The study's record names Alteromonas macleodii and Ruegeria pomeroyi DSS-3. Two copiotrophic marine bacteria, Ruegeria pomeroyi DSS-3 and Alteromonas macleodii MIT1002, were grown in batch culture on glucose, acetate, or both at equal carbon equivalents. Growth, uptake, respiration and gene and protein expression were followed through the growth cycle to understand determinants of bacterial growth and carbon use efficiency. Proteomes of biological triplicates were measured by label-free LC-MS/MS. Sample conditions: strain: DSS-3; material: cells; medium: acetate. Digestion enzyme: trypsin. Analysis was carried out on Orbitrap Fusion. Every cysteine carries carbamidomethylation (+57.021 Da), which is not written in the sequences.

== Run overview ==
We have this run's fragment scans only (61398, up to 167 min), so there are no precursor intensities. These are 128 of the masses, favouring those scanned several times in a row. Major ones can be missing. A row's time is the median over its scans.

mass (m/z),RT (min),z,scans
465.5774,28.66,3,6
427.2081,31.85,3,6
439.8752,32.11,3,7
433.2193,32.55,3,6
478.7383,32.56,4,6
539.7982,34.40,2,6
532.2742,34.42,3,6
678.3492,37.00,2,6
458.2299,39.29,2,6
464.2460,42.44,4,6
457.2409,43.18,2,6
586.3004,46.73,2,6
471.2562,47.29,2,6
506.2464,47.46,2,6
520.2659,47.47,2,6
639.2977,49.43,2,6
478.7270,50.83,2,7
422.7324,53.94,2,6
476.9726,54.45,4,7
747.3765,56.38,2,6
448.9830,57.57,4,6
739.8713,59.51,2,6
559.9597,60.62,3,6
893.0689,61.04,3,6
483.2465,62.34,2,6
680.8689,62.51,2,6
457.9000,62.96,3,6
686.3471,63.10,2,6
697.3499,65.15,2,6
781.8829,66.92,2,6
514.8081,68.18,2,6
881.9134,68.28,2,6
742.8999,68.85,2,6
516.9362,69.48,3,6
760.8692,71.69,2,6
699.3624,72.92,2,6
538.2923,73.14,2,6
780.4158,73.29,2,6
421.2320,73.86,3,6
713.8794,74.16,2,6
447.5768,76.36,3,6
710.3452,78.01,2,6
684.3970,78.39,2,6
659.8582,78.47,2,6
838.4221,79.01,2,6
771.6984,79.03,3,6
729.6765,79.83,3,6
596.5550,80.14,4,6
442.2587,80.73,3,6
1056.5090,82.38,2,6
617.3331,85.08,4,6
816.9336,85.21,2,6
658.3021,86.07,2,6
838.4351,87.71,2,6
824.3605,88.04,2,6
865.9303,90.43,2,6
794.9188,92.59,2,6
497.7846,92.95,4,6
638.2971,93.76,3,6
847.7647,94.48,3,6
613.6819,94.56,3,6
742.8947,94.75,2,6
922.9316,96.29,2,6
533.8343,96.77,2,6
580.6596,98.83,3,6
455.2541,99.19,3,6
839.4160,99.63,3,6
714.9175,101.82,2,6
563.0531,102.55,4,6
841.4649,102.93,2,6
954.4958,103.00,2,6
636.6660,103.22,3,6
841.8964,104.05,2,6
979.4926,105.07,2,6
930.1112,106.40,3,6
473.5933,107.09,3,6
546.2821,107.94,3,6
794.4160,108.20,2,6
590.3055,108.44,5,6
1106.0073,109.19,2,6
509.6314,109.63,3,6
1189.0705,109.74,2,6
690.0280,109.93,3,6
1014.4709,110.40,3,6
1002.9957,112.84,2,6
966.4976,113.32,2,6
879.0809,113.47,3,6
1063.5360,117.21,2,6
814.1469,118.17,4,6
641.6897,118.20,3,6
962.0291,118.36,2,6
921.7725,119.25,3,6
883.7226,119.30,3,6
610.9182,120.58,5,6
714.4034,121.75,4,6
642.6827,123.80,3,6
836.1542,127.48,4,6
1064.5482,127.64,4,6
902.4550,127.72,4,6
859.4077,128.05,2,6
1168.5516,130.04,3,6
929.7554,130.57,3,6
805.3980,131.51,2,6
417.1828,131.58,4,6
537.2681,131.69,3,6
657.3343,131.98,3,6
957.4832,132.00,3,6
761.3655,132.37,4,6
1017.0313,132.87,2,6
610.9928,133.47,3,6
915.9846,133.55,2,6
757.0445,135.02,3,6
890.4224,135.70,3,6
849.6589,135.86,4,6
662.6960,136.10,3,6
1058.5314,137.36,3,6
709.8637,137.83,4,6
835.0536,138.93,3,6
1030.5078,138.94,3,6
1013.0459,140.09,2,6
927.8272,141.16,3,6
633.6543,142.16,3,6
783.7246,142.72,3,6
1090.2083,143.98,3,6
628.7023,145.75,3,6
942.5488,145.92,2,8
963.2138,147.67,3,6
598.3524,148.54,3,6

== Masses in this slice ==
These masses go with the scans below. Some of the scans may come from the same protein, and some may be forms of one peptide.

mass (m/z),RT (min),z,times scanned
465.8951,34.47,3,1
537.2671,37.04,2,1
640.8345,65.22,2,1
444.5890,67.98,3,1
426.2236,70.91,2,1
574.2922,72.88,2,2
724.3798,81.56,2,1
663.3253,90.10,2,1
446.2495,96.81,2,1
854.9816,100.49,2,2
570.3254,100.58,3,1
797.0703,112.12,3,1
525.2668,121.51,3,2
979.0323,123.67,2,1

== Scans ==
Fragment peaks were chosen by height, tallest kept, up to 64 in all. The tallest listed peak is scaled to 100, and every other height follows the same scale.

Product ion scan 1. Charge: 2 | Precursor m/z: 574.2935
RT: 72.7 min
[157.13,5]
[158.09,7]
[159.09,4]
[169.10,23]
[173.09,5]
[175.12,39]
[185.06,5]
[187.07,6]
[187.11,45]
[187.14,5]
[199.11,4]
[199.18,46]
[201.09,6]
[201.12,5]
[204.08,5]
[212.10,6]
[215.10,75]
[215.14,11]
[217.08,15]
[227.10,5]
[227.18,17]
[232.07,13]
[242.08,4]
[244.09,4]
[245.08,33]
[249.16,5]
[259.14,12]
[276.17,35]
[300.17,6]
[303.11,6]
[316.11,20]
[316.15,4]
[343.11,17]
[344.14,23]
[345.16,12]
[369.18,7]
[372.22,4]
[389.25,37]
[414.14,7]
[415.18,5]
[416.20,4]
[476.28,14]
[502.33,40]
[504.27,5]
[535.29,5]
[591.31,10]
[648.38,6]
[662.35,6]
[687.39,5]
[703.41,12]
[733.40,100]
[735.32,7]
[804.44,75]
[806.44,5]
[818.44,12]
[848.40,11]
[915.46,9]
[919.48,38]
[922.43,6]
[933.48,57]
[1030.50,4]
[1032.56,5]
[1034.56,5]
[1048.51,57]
Marked peaks: 175.12 y1, 276.17 y2, 389.25 y3, 502.33 y4, 733.40 y6, 804.44 y7, 933.48 y8, 1048.51 y9, 215.10 b2, 344.14 b3, 415.18 b4, 158.09 y1-NH3, 259.14 y2-NH3, 372.22 y3-NH3, 915.46 y8-H2O, 1030.50 y9-H2O, 187.11 a2, 316.15 a3, 173.09 internal EA-CO, 201.09 internal EA, 204.08 internal AC-CO, 217.08 internal DE-CO, 232.07 internal AC, 245.08 internal DE, 303.11 internal ACA, 316.11 internal DEA, 345.16 internal CAL, 416.20 internal ACAL
Proposed sequence: VDEACALLTR
ID confidence: 99%
Probable co-eluting peptide: ILTDQVSLTR (2+, m/z 573.33): 227.18 b2, 476.28 y4, 703.41 y6, 818.44 y7, 919.48 y8, 1032.56 y9

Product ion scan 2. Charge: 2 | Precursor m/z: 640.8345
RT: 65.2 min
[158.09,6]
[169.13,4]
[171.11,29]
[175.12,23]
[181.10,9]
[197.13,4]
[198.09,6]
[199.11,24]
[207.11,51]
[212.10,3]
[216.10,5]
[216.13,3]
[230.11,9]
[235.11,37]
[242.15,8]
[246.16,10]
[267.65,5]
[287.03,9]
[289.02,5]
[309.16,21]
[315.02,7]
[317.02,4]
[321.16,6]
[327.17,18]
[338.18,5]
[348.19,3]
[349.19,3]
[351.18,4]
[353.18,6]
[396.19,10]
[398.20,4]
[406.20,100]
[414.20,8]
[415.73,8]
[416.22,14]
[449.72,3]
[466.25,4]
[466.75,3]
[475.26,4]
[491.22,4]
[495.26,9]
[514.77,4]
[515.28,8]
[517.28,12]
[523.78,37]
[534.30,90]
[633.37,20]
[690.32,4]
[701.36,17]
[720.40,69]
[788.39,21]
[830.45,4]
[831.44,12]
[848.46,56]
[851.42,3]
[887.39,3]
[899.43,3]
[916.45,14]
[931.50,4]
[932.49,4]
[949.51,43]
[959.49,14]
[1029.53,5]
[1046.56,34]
Marked peaks: 175.12 y1, 338.18 y2, 534.30 y4, 633.37 y5, 720.40 y6, 848.46 y7, 949.51 y8, 475.26 y8 2+, 1046.56 y9, 523.78 y9 2+, 235.11 b2, 158.09 y1-NH3, 321.16 y2-NH3, 517.28 y4-NH3, 830.45 y7-H2O, 831.44 y7-NH3, 415.73 y7-H2O 2+, 416.22 y7-NH3 2+, 931.50 y8-H2O, 932.49 y8-NH3, 466.25 y8-H2O 2+, 1029.53 y9-NH3, 515.28 y9-NH3 2+, 207.11 a2, 169.13 internal VP-CO, 171.11 internal PT-CO, 181.10 internal PT-H2O, 197.13 internal VP, 198.09 internal QS-H2O, 199.11 internal PT, 212.10 internal TQ-H2O, 216.10 internal QS, 230.11 internal TQ, 309.16 internal PTQ-H2O, 327.17 internal PTQ, 398.20 internal APTQ, 414.20 internal PTQS
Proposed sequence: YAPTQSVPVYR
ID confidence: 99%

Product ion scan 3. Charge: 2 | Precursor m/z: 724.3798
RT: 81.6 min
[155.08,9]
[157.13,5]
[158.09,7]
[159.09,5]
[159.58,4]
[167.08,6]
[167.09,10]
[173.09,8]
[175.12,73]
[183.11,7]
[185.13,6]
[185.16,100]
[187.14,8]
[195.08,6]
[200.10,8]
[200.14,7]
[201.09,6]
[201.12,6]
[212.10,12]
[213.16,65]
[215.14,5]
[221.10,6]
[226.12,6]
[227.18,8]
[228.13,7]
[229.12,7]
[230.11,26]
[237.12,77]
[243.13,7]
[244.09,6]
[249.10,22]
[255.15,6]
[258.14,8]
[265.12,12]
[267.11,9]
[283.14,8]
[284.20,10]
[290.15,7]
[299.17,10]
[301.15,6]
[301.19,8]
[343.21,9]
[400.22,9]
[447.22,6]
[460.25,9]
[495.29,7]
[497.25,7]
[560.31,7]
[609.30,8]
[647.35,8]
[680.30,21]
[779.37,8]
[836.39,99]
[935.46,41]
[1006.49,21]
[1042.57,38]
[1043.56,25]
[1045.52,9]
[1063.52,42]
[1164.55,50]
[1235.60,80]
Marked peaks: 175.12 y1, 290.15 y2, 680.30 y5, 779.37 y6, 836.39 y7, 935.46 y8, 1006.49 y9, 1063.52 y10, 1164.55 y11, 1235.60 y12, 213.16 b2, 284.20 b3, 158.09 y1-NH3, 1045.52 y10-H2O, 609.30 y12-H2O 2+, 495.29 b6-H2O, 185.16 a2, 155.08 internal AT-H2O, 157.13 internal IA-CO, 173.09 internal AT, 185.13 internal IA, 212.10 internal ATG-H2O, 228.13 internal GAV, 230.11 internal ATG, 301.15 internal ATGA
Proposed sequence: VIATGAVGVNFEDR
ID confidence: 99%

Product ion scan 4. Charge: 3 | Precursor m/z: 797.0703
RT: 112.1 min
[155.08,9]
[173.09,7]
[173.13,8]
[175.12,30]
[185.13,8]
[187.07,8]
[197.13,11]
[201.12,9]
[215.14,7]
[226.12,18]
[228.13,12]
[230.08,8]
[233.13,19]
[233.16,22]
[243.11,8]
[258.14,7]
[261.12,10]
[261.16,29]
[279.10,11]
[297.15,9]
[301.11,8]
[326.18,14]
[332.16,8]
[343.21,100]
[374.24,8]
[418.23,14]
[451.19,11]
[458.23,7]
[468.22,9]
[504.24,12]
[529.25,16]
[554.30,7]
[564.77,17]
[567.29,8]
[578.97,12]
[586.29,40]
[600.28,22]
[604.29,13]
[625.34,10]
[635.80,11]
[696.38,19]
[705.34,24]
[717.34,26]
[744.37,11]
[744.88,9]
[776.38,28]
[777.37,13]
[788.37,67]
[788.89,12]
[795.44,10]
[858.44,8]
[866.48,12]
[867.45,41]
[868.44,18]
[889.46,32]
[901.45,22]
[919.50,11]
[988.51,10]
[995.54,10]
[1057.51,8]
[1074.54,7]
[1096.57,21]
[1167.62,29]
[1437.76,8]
Marked peaks: no assignments
Proposed sequence: no peptide assigned

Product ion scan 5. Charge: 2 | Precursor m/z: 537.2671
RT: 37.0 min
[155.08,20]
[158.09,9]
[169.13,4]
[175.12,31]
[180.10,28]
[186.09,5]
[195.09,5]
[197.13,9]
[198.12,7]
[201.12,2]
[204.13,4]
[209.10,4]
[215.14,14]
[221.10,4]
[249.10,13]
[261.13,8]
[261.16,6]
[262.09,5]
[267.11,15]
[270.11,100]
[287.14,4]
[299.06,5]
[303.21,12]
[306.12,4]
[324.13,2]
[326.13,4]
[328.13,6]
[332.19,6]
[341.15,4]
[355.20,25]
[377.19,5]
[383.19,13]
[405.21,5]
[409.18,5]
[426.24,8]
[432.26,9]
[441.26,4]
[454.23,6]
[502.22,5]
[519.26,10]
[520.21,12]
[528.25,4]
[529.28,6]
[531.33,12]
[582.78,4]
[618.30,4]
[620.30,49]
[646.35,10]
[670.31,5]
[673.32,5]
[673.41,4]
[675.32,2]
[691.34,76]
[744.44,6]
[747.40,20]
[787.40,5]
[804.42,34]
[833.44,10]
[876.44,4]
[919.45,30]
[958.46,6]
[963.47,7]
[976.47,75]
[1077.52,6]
Marked peaks: 175.12 y1, 405.21 y3, 519.26 y4, 620.30 y5, 691.34 y6, 804.42 y7, 919.45 y8, 976.47 y9, 155.08 b2, 270.11 b3, 383.19 b4, 454.23 b5, 158.09 y1-NH3, 287.14 y2-NH3, 502.22 y4-NH3, 673.32 y6-H2O, 787.40 y7-NH3, 958.46 y9-H2O, 355.20 a4, 426.24 a5, 528.25 parent-H2O 2+
Proposed sequence: PGDLATNTER
ID confidence: 99%

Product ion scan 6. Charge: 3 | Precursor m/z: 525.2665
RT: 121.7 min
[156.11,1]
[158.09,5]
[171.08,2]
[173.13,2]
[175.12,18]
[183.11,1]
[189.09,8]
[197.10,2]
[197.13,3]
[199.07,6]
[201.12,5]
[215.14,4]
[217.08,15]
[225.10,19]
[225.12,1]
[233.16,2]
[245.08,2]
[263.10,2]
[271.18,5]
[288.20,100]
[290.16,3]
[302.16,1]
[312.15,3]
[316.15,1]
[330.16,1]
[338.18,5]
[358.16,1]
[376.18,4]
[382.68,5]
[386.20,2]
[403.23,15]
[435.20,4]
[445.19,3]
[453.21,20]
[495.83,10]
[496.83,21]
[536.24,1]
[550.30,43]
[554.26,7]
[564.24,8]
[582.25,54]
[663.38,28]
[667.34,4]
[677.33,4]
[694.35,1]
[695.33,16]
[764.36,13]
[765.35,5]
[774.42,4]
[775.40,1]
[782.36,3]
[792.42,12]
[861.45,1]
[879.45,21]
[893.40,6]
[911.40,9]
Marked peaks: 175.12 y1, 288.20 y2, 403.23 y3, 550.30 y4, 663.38 y5, 792.42 y6, 879.45 y7, 225.10 b2, 338.18 b3, 453.21 b4, 582.25 b5, 695.33 b6, 782.36 b7, 911.40 b8, 158.09 y1-NH3, 271.18 y2-NH3, 386.20 y3-NH3, 774.42 y6-H2O, 861.45 y7-H2O, 435.20 b4-H2O, 564.24 b5-H2O, 677.33 b6-H2O, 764.36 b7-H2O, 382.68 b7-H2O 2+, 893.40 b8-H2O, 197.10 a2, 554.26 a5, 667.34 a6, 173.13 internal SL-CO, 183.11 internal SL-H2O, 189.09 internal SE-CO, 199.07 internal SE-H2O, 201.12 internal SL, 217.08 internal SE, 245.08 internal DE, 263.10 internal FD, 312.15 internal EIS-H2O, 316.15 internal SLD, 330.16 internal EIS, 358.16 internal LDE, 376.18 internal IFD, 445.19 internal SLDE
Proposed sequence: HSLDEISEIFDLR
ID confidence: 99%

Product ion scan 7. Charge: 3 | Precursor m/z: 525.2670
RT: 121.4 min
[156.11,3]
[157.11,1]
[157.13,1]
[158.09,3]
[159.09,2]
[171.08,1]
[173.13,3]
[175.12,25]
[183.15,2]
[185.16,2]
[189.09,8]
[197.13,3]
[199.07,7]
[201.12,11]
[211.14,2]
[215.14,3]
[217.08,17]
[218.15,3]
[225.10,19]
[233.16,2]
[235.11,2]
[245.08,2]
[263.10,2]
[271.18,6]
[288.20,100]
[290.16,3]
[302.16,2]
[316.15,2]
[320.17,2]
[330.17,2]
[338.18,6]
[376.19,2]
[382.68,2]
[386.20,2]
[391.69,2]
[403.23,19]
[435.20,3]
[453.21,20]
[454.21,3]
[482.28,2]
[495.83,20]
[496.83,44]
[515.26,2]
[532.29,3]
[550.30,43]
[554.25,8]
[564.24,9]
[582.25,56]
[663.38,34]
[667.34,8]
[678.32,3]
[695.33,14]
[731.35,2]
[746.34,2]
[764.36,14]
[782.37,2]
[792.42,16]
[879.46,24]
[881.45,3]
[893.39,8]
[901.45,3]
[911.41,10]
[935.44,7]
The same precursor as scan 6 and at about the same time. The peaks in common include that scan's b8, y1, y2, y3, y4, y5, y6 and y7.
Marked peaks: 175.12 y1, 288.20 y2, 403.23 y3, 550.30 y4, 663.38 y5, 792.42 y6, 879.46 y7, 225.10 b2, 338.18 b3, 453.21 b4, 582.25 b5, 695.33 b6, 782.37 b7, 391.69 b7 2+, 911.41 b8, 157.11 y1-H2O, 158.09 y1-NH3, 271.18 y2-NH3, 386.20 y3-NH3, 532.29 y4-H2O, 320.17 b3-H2O, 435.20 b4-H2O, 564.24 b5-H2O, 764.36 b7-H2O, 382.68 b7-H2O 2+, 893.39 b8-H2O, 554.25 a5, 667.34 a6, 173.13 internal SL-CO, 189.09 internal SE-CO, 199.07 internal SE-H2O, 201.12 internal SL, 217.08 internal SE, 235.11 internal FD-CO, 245.08 internal DE, 263.10 internal FD, 316.15 internal SLD, 330.17 internal EIS, 376.19 internal IFD
Proposed sequence: HSLDEISEIFDLR
ID confidence: 99%

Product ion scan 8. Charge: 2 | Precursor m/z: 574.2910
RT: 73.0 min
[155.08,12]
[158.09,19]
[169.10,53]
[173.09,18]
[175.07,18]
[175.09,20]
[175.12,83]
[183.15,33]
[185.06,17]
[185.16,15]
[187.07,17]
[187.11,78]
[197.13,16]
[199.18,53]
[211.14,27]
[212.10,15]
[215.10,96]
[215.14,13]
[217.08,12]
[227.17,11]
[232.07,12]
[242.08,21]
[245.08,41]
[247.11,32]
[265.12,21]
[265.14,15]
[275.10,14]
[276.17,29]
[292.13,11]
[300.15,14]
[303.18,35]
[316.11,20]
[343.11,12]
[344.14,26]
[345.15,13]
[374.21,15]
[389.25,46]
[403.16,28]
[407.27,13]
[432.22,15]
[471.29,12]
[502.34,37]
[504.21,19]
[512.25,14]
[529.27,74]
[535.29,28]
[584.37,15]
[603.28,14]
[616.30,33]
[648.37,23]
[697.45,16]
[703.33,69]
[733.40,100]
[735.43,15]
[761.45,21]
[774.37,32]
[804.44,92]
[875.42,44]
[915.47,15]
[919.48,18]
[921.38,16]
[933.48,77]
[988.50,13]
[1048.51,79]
Same precursor as scan 1 and at about the same time. The peaks in common include that scan's y1, y2, y3, y4, y6, y7, y8 and y9.
Marked peaks: 175.12 y1, 276.17 y2, 389.25 y3, 502.34 y4, 733.40 y6, 804.44 y7, 933.48 y8, 1048.51 y9, 215.10 b2, 344.14 b3, 158.09 y1-NH3, 915.47 y8-H2O, 187.11 a2, 197.13 internal LT-H2O, 199.18 internal LL-CO, 215.14 internal LT, 217.08 internal DE-CO, 227.17 internal LL, 232.07 internal AC, 245.08 internal DE, 316.11 internal DEA
Proposed sequence: VDEACALLTR
ID confidence: 99%
Probable co-eluting peptide: EYQTPIITASSPEGAR (3+, m/z 573.96): 303.18 y3, 432.22 y4, 529.27 y5, 616.30 y6, 703.33 y7, 774.37 y8, 875.42 y9, 988.50 y10

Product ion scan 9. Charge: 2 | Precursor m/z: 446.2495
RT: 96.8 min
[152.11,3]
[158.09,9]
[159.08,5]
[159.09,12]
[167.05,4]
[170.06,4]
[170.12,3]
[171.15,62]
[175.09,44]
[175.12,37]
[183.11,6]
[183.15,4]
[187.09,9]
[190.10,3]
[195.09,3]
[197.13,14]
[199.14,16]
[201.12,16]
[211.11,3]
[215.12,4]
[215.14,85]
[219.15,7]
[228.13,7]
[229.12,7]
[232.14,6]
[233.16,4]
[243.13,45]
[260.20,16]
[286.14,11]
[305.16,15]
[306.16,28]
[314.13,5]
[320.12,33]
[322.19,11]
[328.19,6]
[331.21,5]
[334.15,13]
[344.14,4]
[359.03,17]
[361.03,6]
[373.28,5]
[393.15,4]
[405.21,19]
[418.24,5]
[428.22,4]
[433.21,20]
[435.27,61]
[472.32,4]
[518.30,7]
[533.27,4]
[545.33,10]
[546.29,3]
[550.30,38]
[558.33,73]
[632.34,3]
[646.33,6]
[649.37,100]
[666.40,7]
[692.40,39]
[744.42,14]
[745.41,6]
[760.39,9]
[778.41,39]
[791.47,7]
Marked peaks: 175.12 y1, 322.19 y2, 435.27 y3, 550.30 y4, 649.37 y5, 778.41 y6, 243.13 b2, 158.09 y1-NH3, 305.16 y2-NH3, 418.24 y3-NH3, 533.27 y4-NH3, 632.34 y5-NH3, 760.39 y6-H2O, 215.14 a2, 201.12 internal EV-CO, 211.11 internal EV-H2O, 229.12 internal EV, 328.19 internal VDL, 344.14 internal EVD
Proposed sequence: IEVDLFR
ID confidence: 90%
Alternative assignments: LEVDLFR 10%
I/L variants: identical fragment masses.
Probable co-eluting peptide: VVFGDLIK (2+, m/z 445.77): 199.14 b2, 260.20 y2, 373.28 y3, 545.33 y5, 692.40 y6, 791.47 y7

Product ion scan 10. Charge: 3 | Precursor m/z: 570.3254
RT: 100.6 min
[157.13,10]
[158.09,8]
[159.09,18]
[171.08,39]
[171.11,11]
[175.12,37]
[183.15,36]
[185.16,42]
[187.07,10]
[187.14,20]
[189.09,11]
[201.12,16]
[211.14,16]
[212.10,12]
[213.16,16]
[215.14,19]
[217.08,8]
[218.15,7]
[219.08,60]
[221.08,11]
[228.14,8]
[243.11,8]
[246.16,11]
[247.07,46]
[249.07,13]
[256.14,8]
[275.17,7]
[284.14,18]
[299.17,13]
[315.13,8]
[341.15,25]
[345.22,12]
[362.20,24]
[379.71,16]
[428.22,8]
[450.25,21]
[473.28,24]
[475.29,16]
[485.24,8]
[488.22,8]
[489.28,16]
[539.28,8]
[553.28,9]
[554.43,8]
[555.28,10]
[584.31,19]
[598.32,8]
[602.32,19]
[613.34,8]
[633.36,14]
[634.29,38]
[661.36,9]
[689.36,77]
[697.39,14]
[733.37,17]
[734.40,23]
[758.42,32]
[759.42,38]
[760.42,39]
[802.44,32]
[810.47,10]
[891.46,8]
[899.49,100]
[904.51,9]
Marked peaks: 175.12 y1, 246.16 y2, 345.22 y3, 473.28 y4, 602.32 y5, 689.36 y6, 802.44 y7, 899.49 y8, 450.25 y8 2+, 213.16 b2, 584.31 b6, 697.39 b7, 810.47 b8, 158.09 y1-NH3, 185.16 a2, 299.17 internal QGL, 315.13 internal GEQ
Proposed sequence: VIGEQGLLPLSEQVAR
ID confidence: 99%
Probable co-eluting peptide: LTPNEFVAVTSTNIAK (3+, m/z 568.98): 215.14 b2, 218.15 y2, 555.28 b5, 633.36 y6, 734.40 y7, 904.51 y9

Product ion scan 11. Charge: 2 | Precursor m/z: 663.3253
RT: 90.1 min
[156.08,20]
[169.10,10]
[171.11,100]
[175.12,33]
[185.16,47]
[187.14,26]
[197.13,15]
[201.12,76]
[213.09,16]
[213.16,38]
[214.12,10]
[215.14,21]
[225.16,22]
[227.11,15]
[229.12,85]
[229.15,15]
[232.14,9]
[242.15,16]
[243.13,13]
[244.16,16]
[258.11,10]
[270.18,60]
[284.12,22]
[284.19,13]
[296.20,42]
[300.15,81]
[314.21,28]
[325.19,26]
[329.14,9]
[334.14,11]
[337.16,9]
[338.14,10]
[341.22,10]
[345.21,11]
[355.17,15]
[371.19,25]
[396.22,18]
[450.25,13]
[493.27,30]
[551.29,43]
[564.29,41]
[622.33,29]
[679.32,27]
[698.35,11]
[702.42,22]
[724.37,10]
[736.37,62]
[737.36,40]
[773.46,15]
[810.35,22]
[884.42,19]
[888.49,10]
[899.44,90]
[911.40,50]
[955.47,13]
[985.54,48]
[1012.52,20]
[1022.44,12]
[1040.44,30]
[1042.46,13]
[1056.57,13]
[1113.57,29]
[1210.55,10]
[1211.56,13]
Marked peaks: 175.12 y1, 450.25 y4, 564.29 y5, 679.32 y6, 810.35 y7, 911.40 y8, 1040.44 y9, 1210.55 y11, 171.11 b2, 284.19 b3, 1022.44 y9-H2O, 300.15 internal GLE, 1211.56 y11 isotope
Proposed sequence: LGLETMDNGAFR with an M+2 precursor
ID confidence: 99%

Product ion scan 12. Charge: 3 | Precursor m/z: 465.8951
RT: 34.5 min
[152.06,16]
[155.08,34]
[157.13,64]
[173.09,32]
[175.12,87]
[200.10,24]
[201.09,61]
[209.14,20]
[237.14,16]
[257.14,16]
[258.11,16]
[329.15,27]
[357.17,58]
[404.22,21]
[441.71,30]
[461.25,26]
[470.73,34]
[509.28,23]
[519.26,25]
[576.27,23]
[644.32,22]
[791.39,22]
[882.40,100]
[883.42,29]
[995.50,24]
Marked peaks: 509.28 y5, 882.40 y9, 441.71 y9 2+, 995.50 y10, 200.10 b3, 329.15 b4, 258.11 internal GAE
Proposed sequence: AGAEAISNGDHGPAK with an M+1 precursor
ID confidence: 85%

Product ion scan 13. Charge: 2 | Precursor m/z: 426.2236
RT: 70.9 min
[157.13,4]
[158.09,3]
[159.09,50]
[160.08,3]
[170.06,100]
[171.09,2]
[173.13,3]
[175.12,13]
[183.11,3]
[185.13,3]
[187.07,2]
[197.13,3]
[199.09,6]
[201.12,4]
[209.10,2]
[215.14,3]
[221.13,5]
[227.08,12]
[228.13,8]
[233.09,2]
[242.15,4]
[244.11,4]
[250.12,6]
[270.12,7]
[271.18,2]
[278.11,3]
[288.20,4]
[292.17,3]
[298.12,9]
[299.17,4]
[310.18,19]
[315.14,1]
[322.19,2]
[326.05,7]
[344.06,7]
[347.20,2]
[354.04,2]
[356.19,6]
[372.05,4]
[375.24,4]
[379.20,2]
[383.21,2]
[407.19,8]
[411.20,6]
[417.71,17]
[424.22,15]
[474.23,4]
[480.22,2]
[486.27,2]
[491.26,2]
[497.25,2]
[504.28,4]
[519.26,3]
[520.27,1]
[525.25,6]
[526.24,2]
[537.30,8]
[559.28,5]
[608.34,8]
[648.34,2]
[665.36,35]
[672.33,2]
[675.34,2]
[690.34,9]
Marked peaks: 310.18 y2, 424.22 y3, 537.30 y4, 608.34 y5, 665.36 y6, 244.11 b2, 315.14 b3, 292.17 y2-H2O, 407.19 y3-NH3, 520.27 y4-NH3, 648.34 y6-NH3, 525.25 b5-NH3, 417.71 parent-NH3 2+, 242.15 internal GAL, 299.17 internal ALN, 356.19 internal GALN, 159.09 imm. W
Proposed sequence: WGALNYK
ID confidence: 99%

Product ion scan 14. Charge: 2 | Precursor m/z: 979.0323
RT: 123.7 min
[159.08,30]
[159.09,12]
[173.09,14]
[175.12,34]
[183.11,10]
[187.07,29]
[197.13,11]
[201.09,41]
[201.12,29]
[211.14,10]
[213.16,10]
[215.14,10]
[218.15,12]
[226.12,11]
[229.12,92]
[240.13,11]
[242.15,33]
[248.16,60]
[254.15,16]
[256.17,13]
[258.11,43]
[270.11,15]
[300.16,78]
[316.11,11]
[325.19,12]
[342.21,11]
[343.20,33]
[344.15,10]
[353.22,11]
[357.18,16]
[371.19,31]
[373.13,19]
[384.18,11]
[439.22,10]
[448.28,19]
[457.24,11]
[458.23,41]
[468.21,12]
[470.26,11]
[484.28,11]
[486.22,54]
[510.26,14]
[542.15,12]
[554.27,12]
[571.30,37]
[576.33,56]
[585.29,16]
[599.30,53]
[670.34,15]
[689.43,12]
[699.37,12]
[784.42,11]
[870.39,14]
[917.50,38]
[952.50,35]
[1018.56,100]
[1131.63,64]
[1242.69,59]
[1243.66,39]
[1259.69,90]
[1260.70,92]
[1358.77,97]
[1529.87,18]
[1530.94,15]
Marked peaks: 248.16 y2, 448.28 y4, 576.33 y6, 689.43 y7, 917.50 y9, 1018.56 y10, 1131.63 y11, 1259.69 y12, 1358.77 y13, 229.12 b2, 300.16 b3, 486.22 b5, 599.30 b6, 1242.69 y12-NH3, 468.21 b5-H2O, 201.12 a2, 458.23 a5, 159.08 internal DA-CO, 173.09 internal AT, 187.07 internal DA, 197.13 internal LT-H2O, 201.09 internal AE, 213.16 internal LV, 215.14 internal LT, 242.15 internal QL, 258.11 internal AEG, 316.11 internal DAE, 325.19 internal QLT-H2O, 343.20 internal QLT, 371.19 internal AEGL, 373.13 internal DAEG, 1260.70 y12 isotope
Proposed sequence: LDAEGLVQLTNNLGATVTK
ID confidence: 99%

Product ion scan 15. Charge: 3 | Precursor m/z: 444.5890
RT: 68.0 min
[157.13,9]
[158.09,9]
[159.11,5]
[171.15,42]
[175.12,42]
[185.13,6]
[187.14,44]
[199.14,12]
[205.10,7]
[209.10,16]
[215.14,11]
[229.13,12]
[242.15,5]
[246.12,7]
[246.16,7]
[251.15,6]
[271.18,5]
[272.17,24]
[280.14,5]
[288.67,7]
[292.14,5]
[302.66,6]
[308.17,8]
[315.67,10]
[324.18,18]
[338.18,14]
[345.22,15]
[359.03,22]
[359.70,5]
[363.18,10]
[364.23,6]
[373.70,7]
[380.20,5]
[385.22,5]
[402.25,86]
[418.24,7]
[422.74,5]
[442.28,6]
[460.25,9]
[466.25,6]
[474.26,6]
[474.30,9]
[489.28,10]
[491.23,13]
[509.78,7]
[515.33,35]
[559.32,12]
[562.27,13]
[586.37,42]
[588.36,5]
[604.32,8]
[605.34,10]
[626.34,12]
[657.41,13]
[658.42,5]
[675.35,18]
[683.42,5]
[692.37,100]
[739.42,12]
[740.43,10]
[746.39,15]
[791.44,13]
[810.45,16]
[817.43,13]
Marked peaks: 175.12 y1, 246.16 y2, 345.22 y3, 402.25 y4, 515.33 y5, 586.37 y6, 657.41 y7, 363.18 b4, 562.27 b6, 675.35 b7, 338.18 b7 2+, 746.39 b8, 373.70 b8 2+, 817.43 b9, 158.09 y1-NH3, 229.13 y2-NH3, 385.22 y4-NH3, 242.15 internal ALG, 292.14 internal PGH, 491.23 internal PGHAQ, 604.32 internal PGHAQL
Proposed sequence: APGHAQLAALGVAR
ID confidence: 95%

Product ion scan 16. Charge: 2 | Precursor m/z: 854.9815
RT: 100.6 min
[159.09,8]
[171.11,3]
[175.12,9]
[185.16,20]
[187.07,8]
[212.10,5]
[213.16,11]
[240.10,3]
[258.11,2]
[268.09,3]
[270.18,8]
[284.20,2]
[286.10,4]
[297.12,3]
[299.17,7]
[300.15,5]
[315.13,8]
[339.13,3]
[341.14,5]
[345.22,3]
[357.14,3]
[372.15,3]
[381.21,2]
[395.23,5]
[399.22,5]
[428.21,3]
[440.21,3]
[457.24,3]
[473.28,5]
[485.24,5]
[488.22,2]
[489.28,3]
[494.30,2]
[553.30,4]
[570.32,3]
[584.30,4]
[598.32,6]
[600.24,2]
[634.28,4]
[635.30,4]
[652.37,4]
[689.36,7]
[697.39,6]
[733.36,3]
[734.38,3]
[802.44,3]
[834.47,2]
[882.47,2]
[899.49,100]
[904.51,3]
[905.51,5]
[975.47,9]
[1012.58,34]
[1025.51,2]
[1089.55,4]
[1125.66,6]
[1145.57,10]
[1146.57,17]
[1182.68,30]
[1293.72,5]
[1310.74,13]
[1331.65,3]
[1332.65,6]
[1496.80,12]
Same neutral mass as scan 10, at another charge and at about the same time. Shared peaks include scan 10's b6, b7, y1, y3, y4, y6, y7 and y8.
Marked peaks: 175.12 y1, 345.22 y3, 473.28 y4, 689.36 y6, 802.44 y7, 899.49 y8, 1012.58 y9, 1125.66 y10, 1182.68 y11, 1310.74 y12, 1496.80 y14, 213.16 b2, 270.18 b3, 399.22 b4, 584.30 b6, 697.39 b7, 882.47 y8-NH3, 1293.72 y12-NH3, 381.21 b4-H2O, 185.16 a2, 171.11 internal IG, 187.07 internal GE, 240.10 internal EQ-H2O, 258.11 internal EQ, 284.20 internal GLL, 297.12 internal GEQ-H2O, 299.17 internal QGL, 300.15 internal IGE, 315.13 internal GEQ, 372.15 internal GEQG, 428.21 internal IGEQ
Proposed sequence: VIGEQGLLPLSEQVAR
ID confidence: 99%

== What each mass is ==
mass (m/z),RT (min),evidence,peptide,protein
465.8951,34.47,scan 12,AGAEAISNGDHGPAK with an M+1 precursor,-
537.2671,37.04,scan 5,PGDLATNTER,Uncharacterized protein (Q5LNA0)
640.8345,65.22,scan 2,YAPTQSVPVYR,Hint domain-containing protein (Q5LQ03)
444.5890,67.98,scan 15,APGHAQLAALGVAR,Uncharacterized protein (Q5LNA0)
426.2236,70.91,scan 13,WGALNYK,"Transcriptional regulator, GntR family (Q5LKW8)"
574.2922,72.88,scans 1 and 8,VDEACALLTR,"Transcriptional regulator, GntR family (Q5LKW8)"
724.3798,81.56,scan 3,VIATGAVGVNFEDR,Uncharacterized protein (Q5LNA0)
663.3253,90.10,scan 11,LGLETMDNGAFR with an M+2 precursor,Hint domain-containing protein (Q5LQ03)
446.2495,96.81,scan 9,IEVDLFR,"Transcriptional regulator, GntR family (Q5LKW8)"
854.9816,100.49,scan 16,VIGEQGLLPLSEQVAR,Uncharacterized protein (Q5LNA0)
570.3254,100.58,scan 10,VIGEQGLLPLSEQVAR,Uncharacterized protein (Q5LNA0)
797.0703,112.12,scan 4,unassigned,-
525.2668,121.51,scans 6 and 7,HSLDEISEIFDLR,"Transcriptional regulator, GntR family (Q5LKW8)"
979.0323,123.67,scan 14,LDAEGLVQLTNNLGATVTK,"Transcriptional regulator, GntR family (Q5LKW8)"

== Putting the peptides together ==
- Scans 1, 6, 7, 8, 9, 13 and 14: 5 peptides of Transcriptional regulator, GntR family (SPOA0261, Q5LKW8). These scans cover residues 58-89, 92-98, 131-137 and 195-204 of its 226 residues.
- Scans 2 and 11: 2 peptides of Hint domain-containing protein (SPO2693, Q5LQ03). These scans cover residues 4-14 and 53-64 of its 336 residues.
- Scans 3, 5, 10, 15 and 16: 4 peptides of Uncharacterized protein (SPO3312, Q5LNA0). These scans cover residues 93-132 and 217-230 of its 255 residues.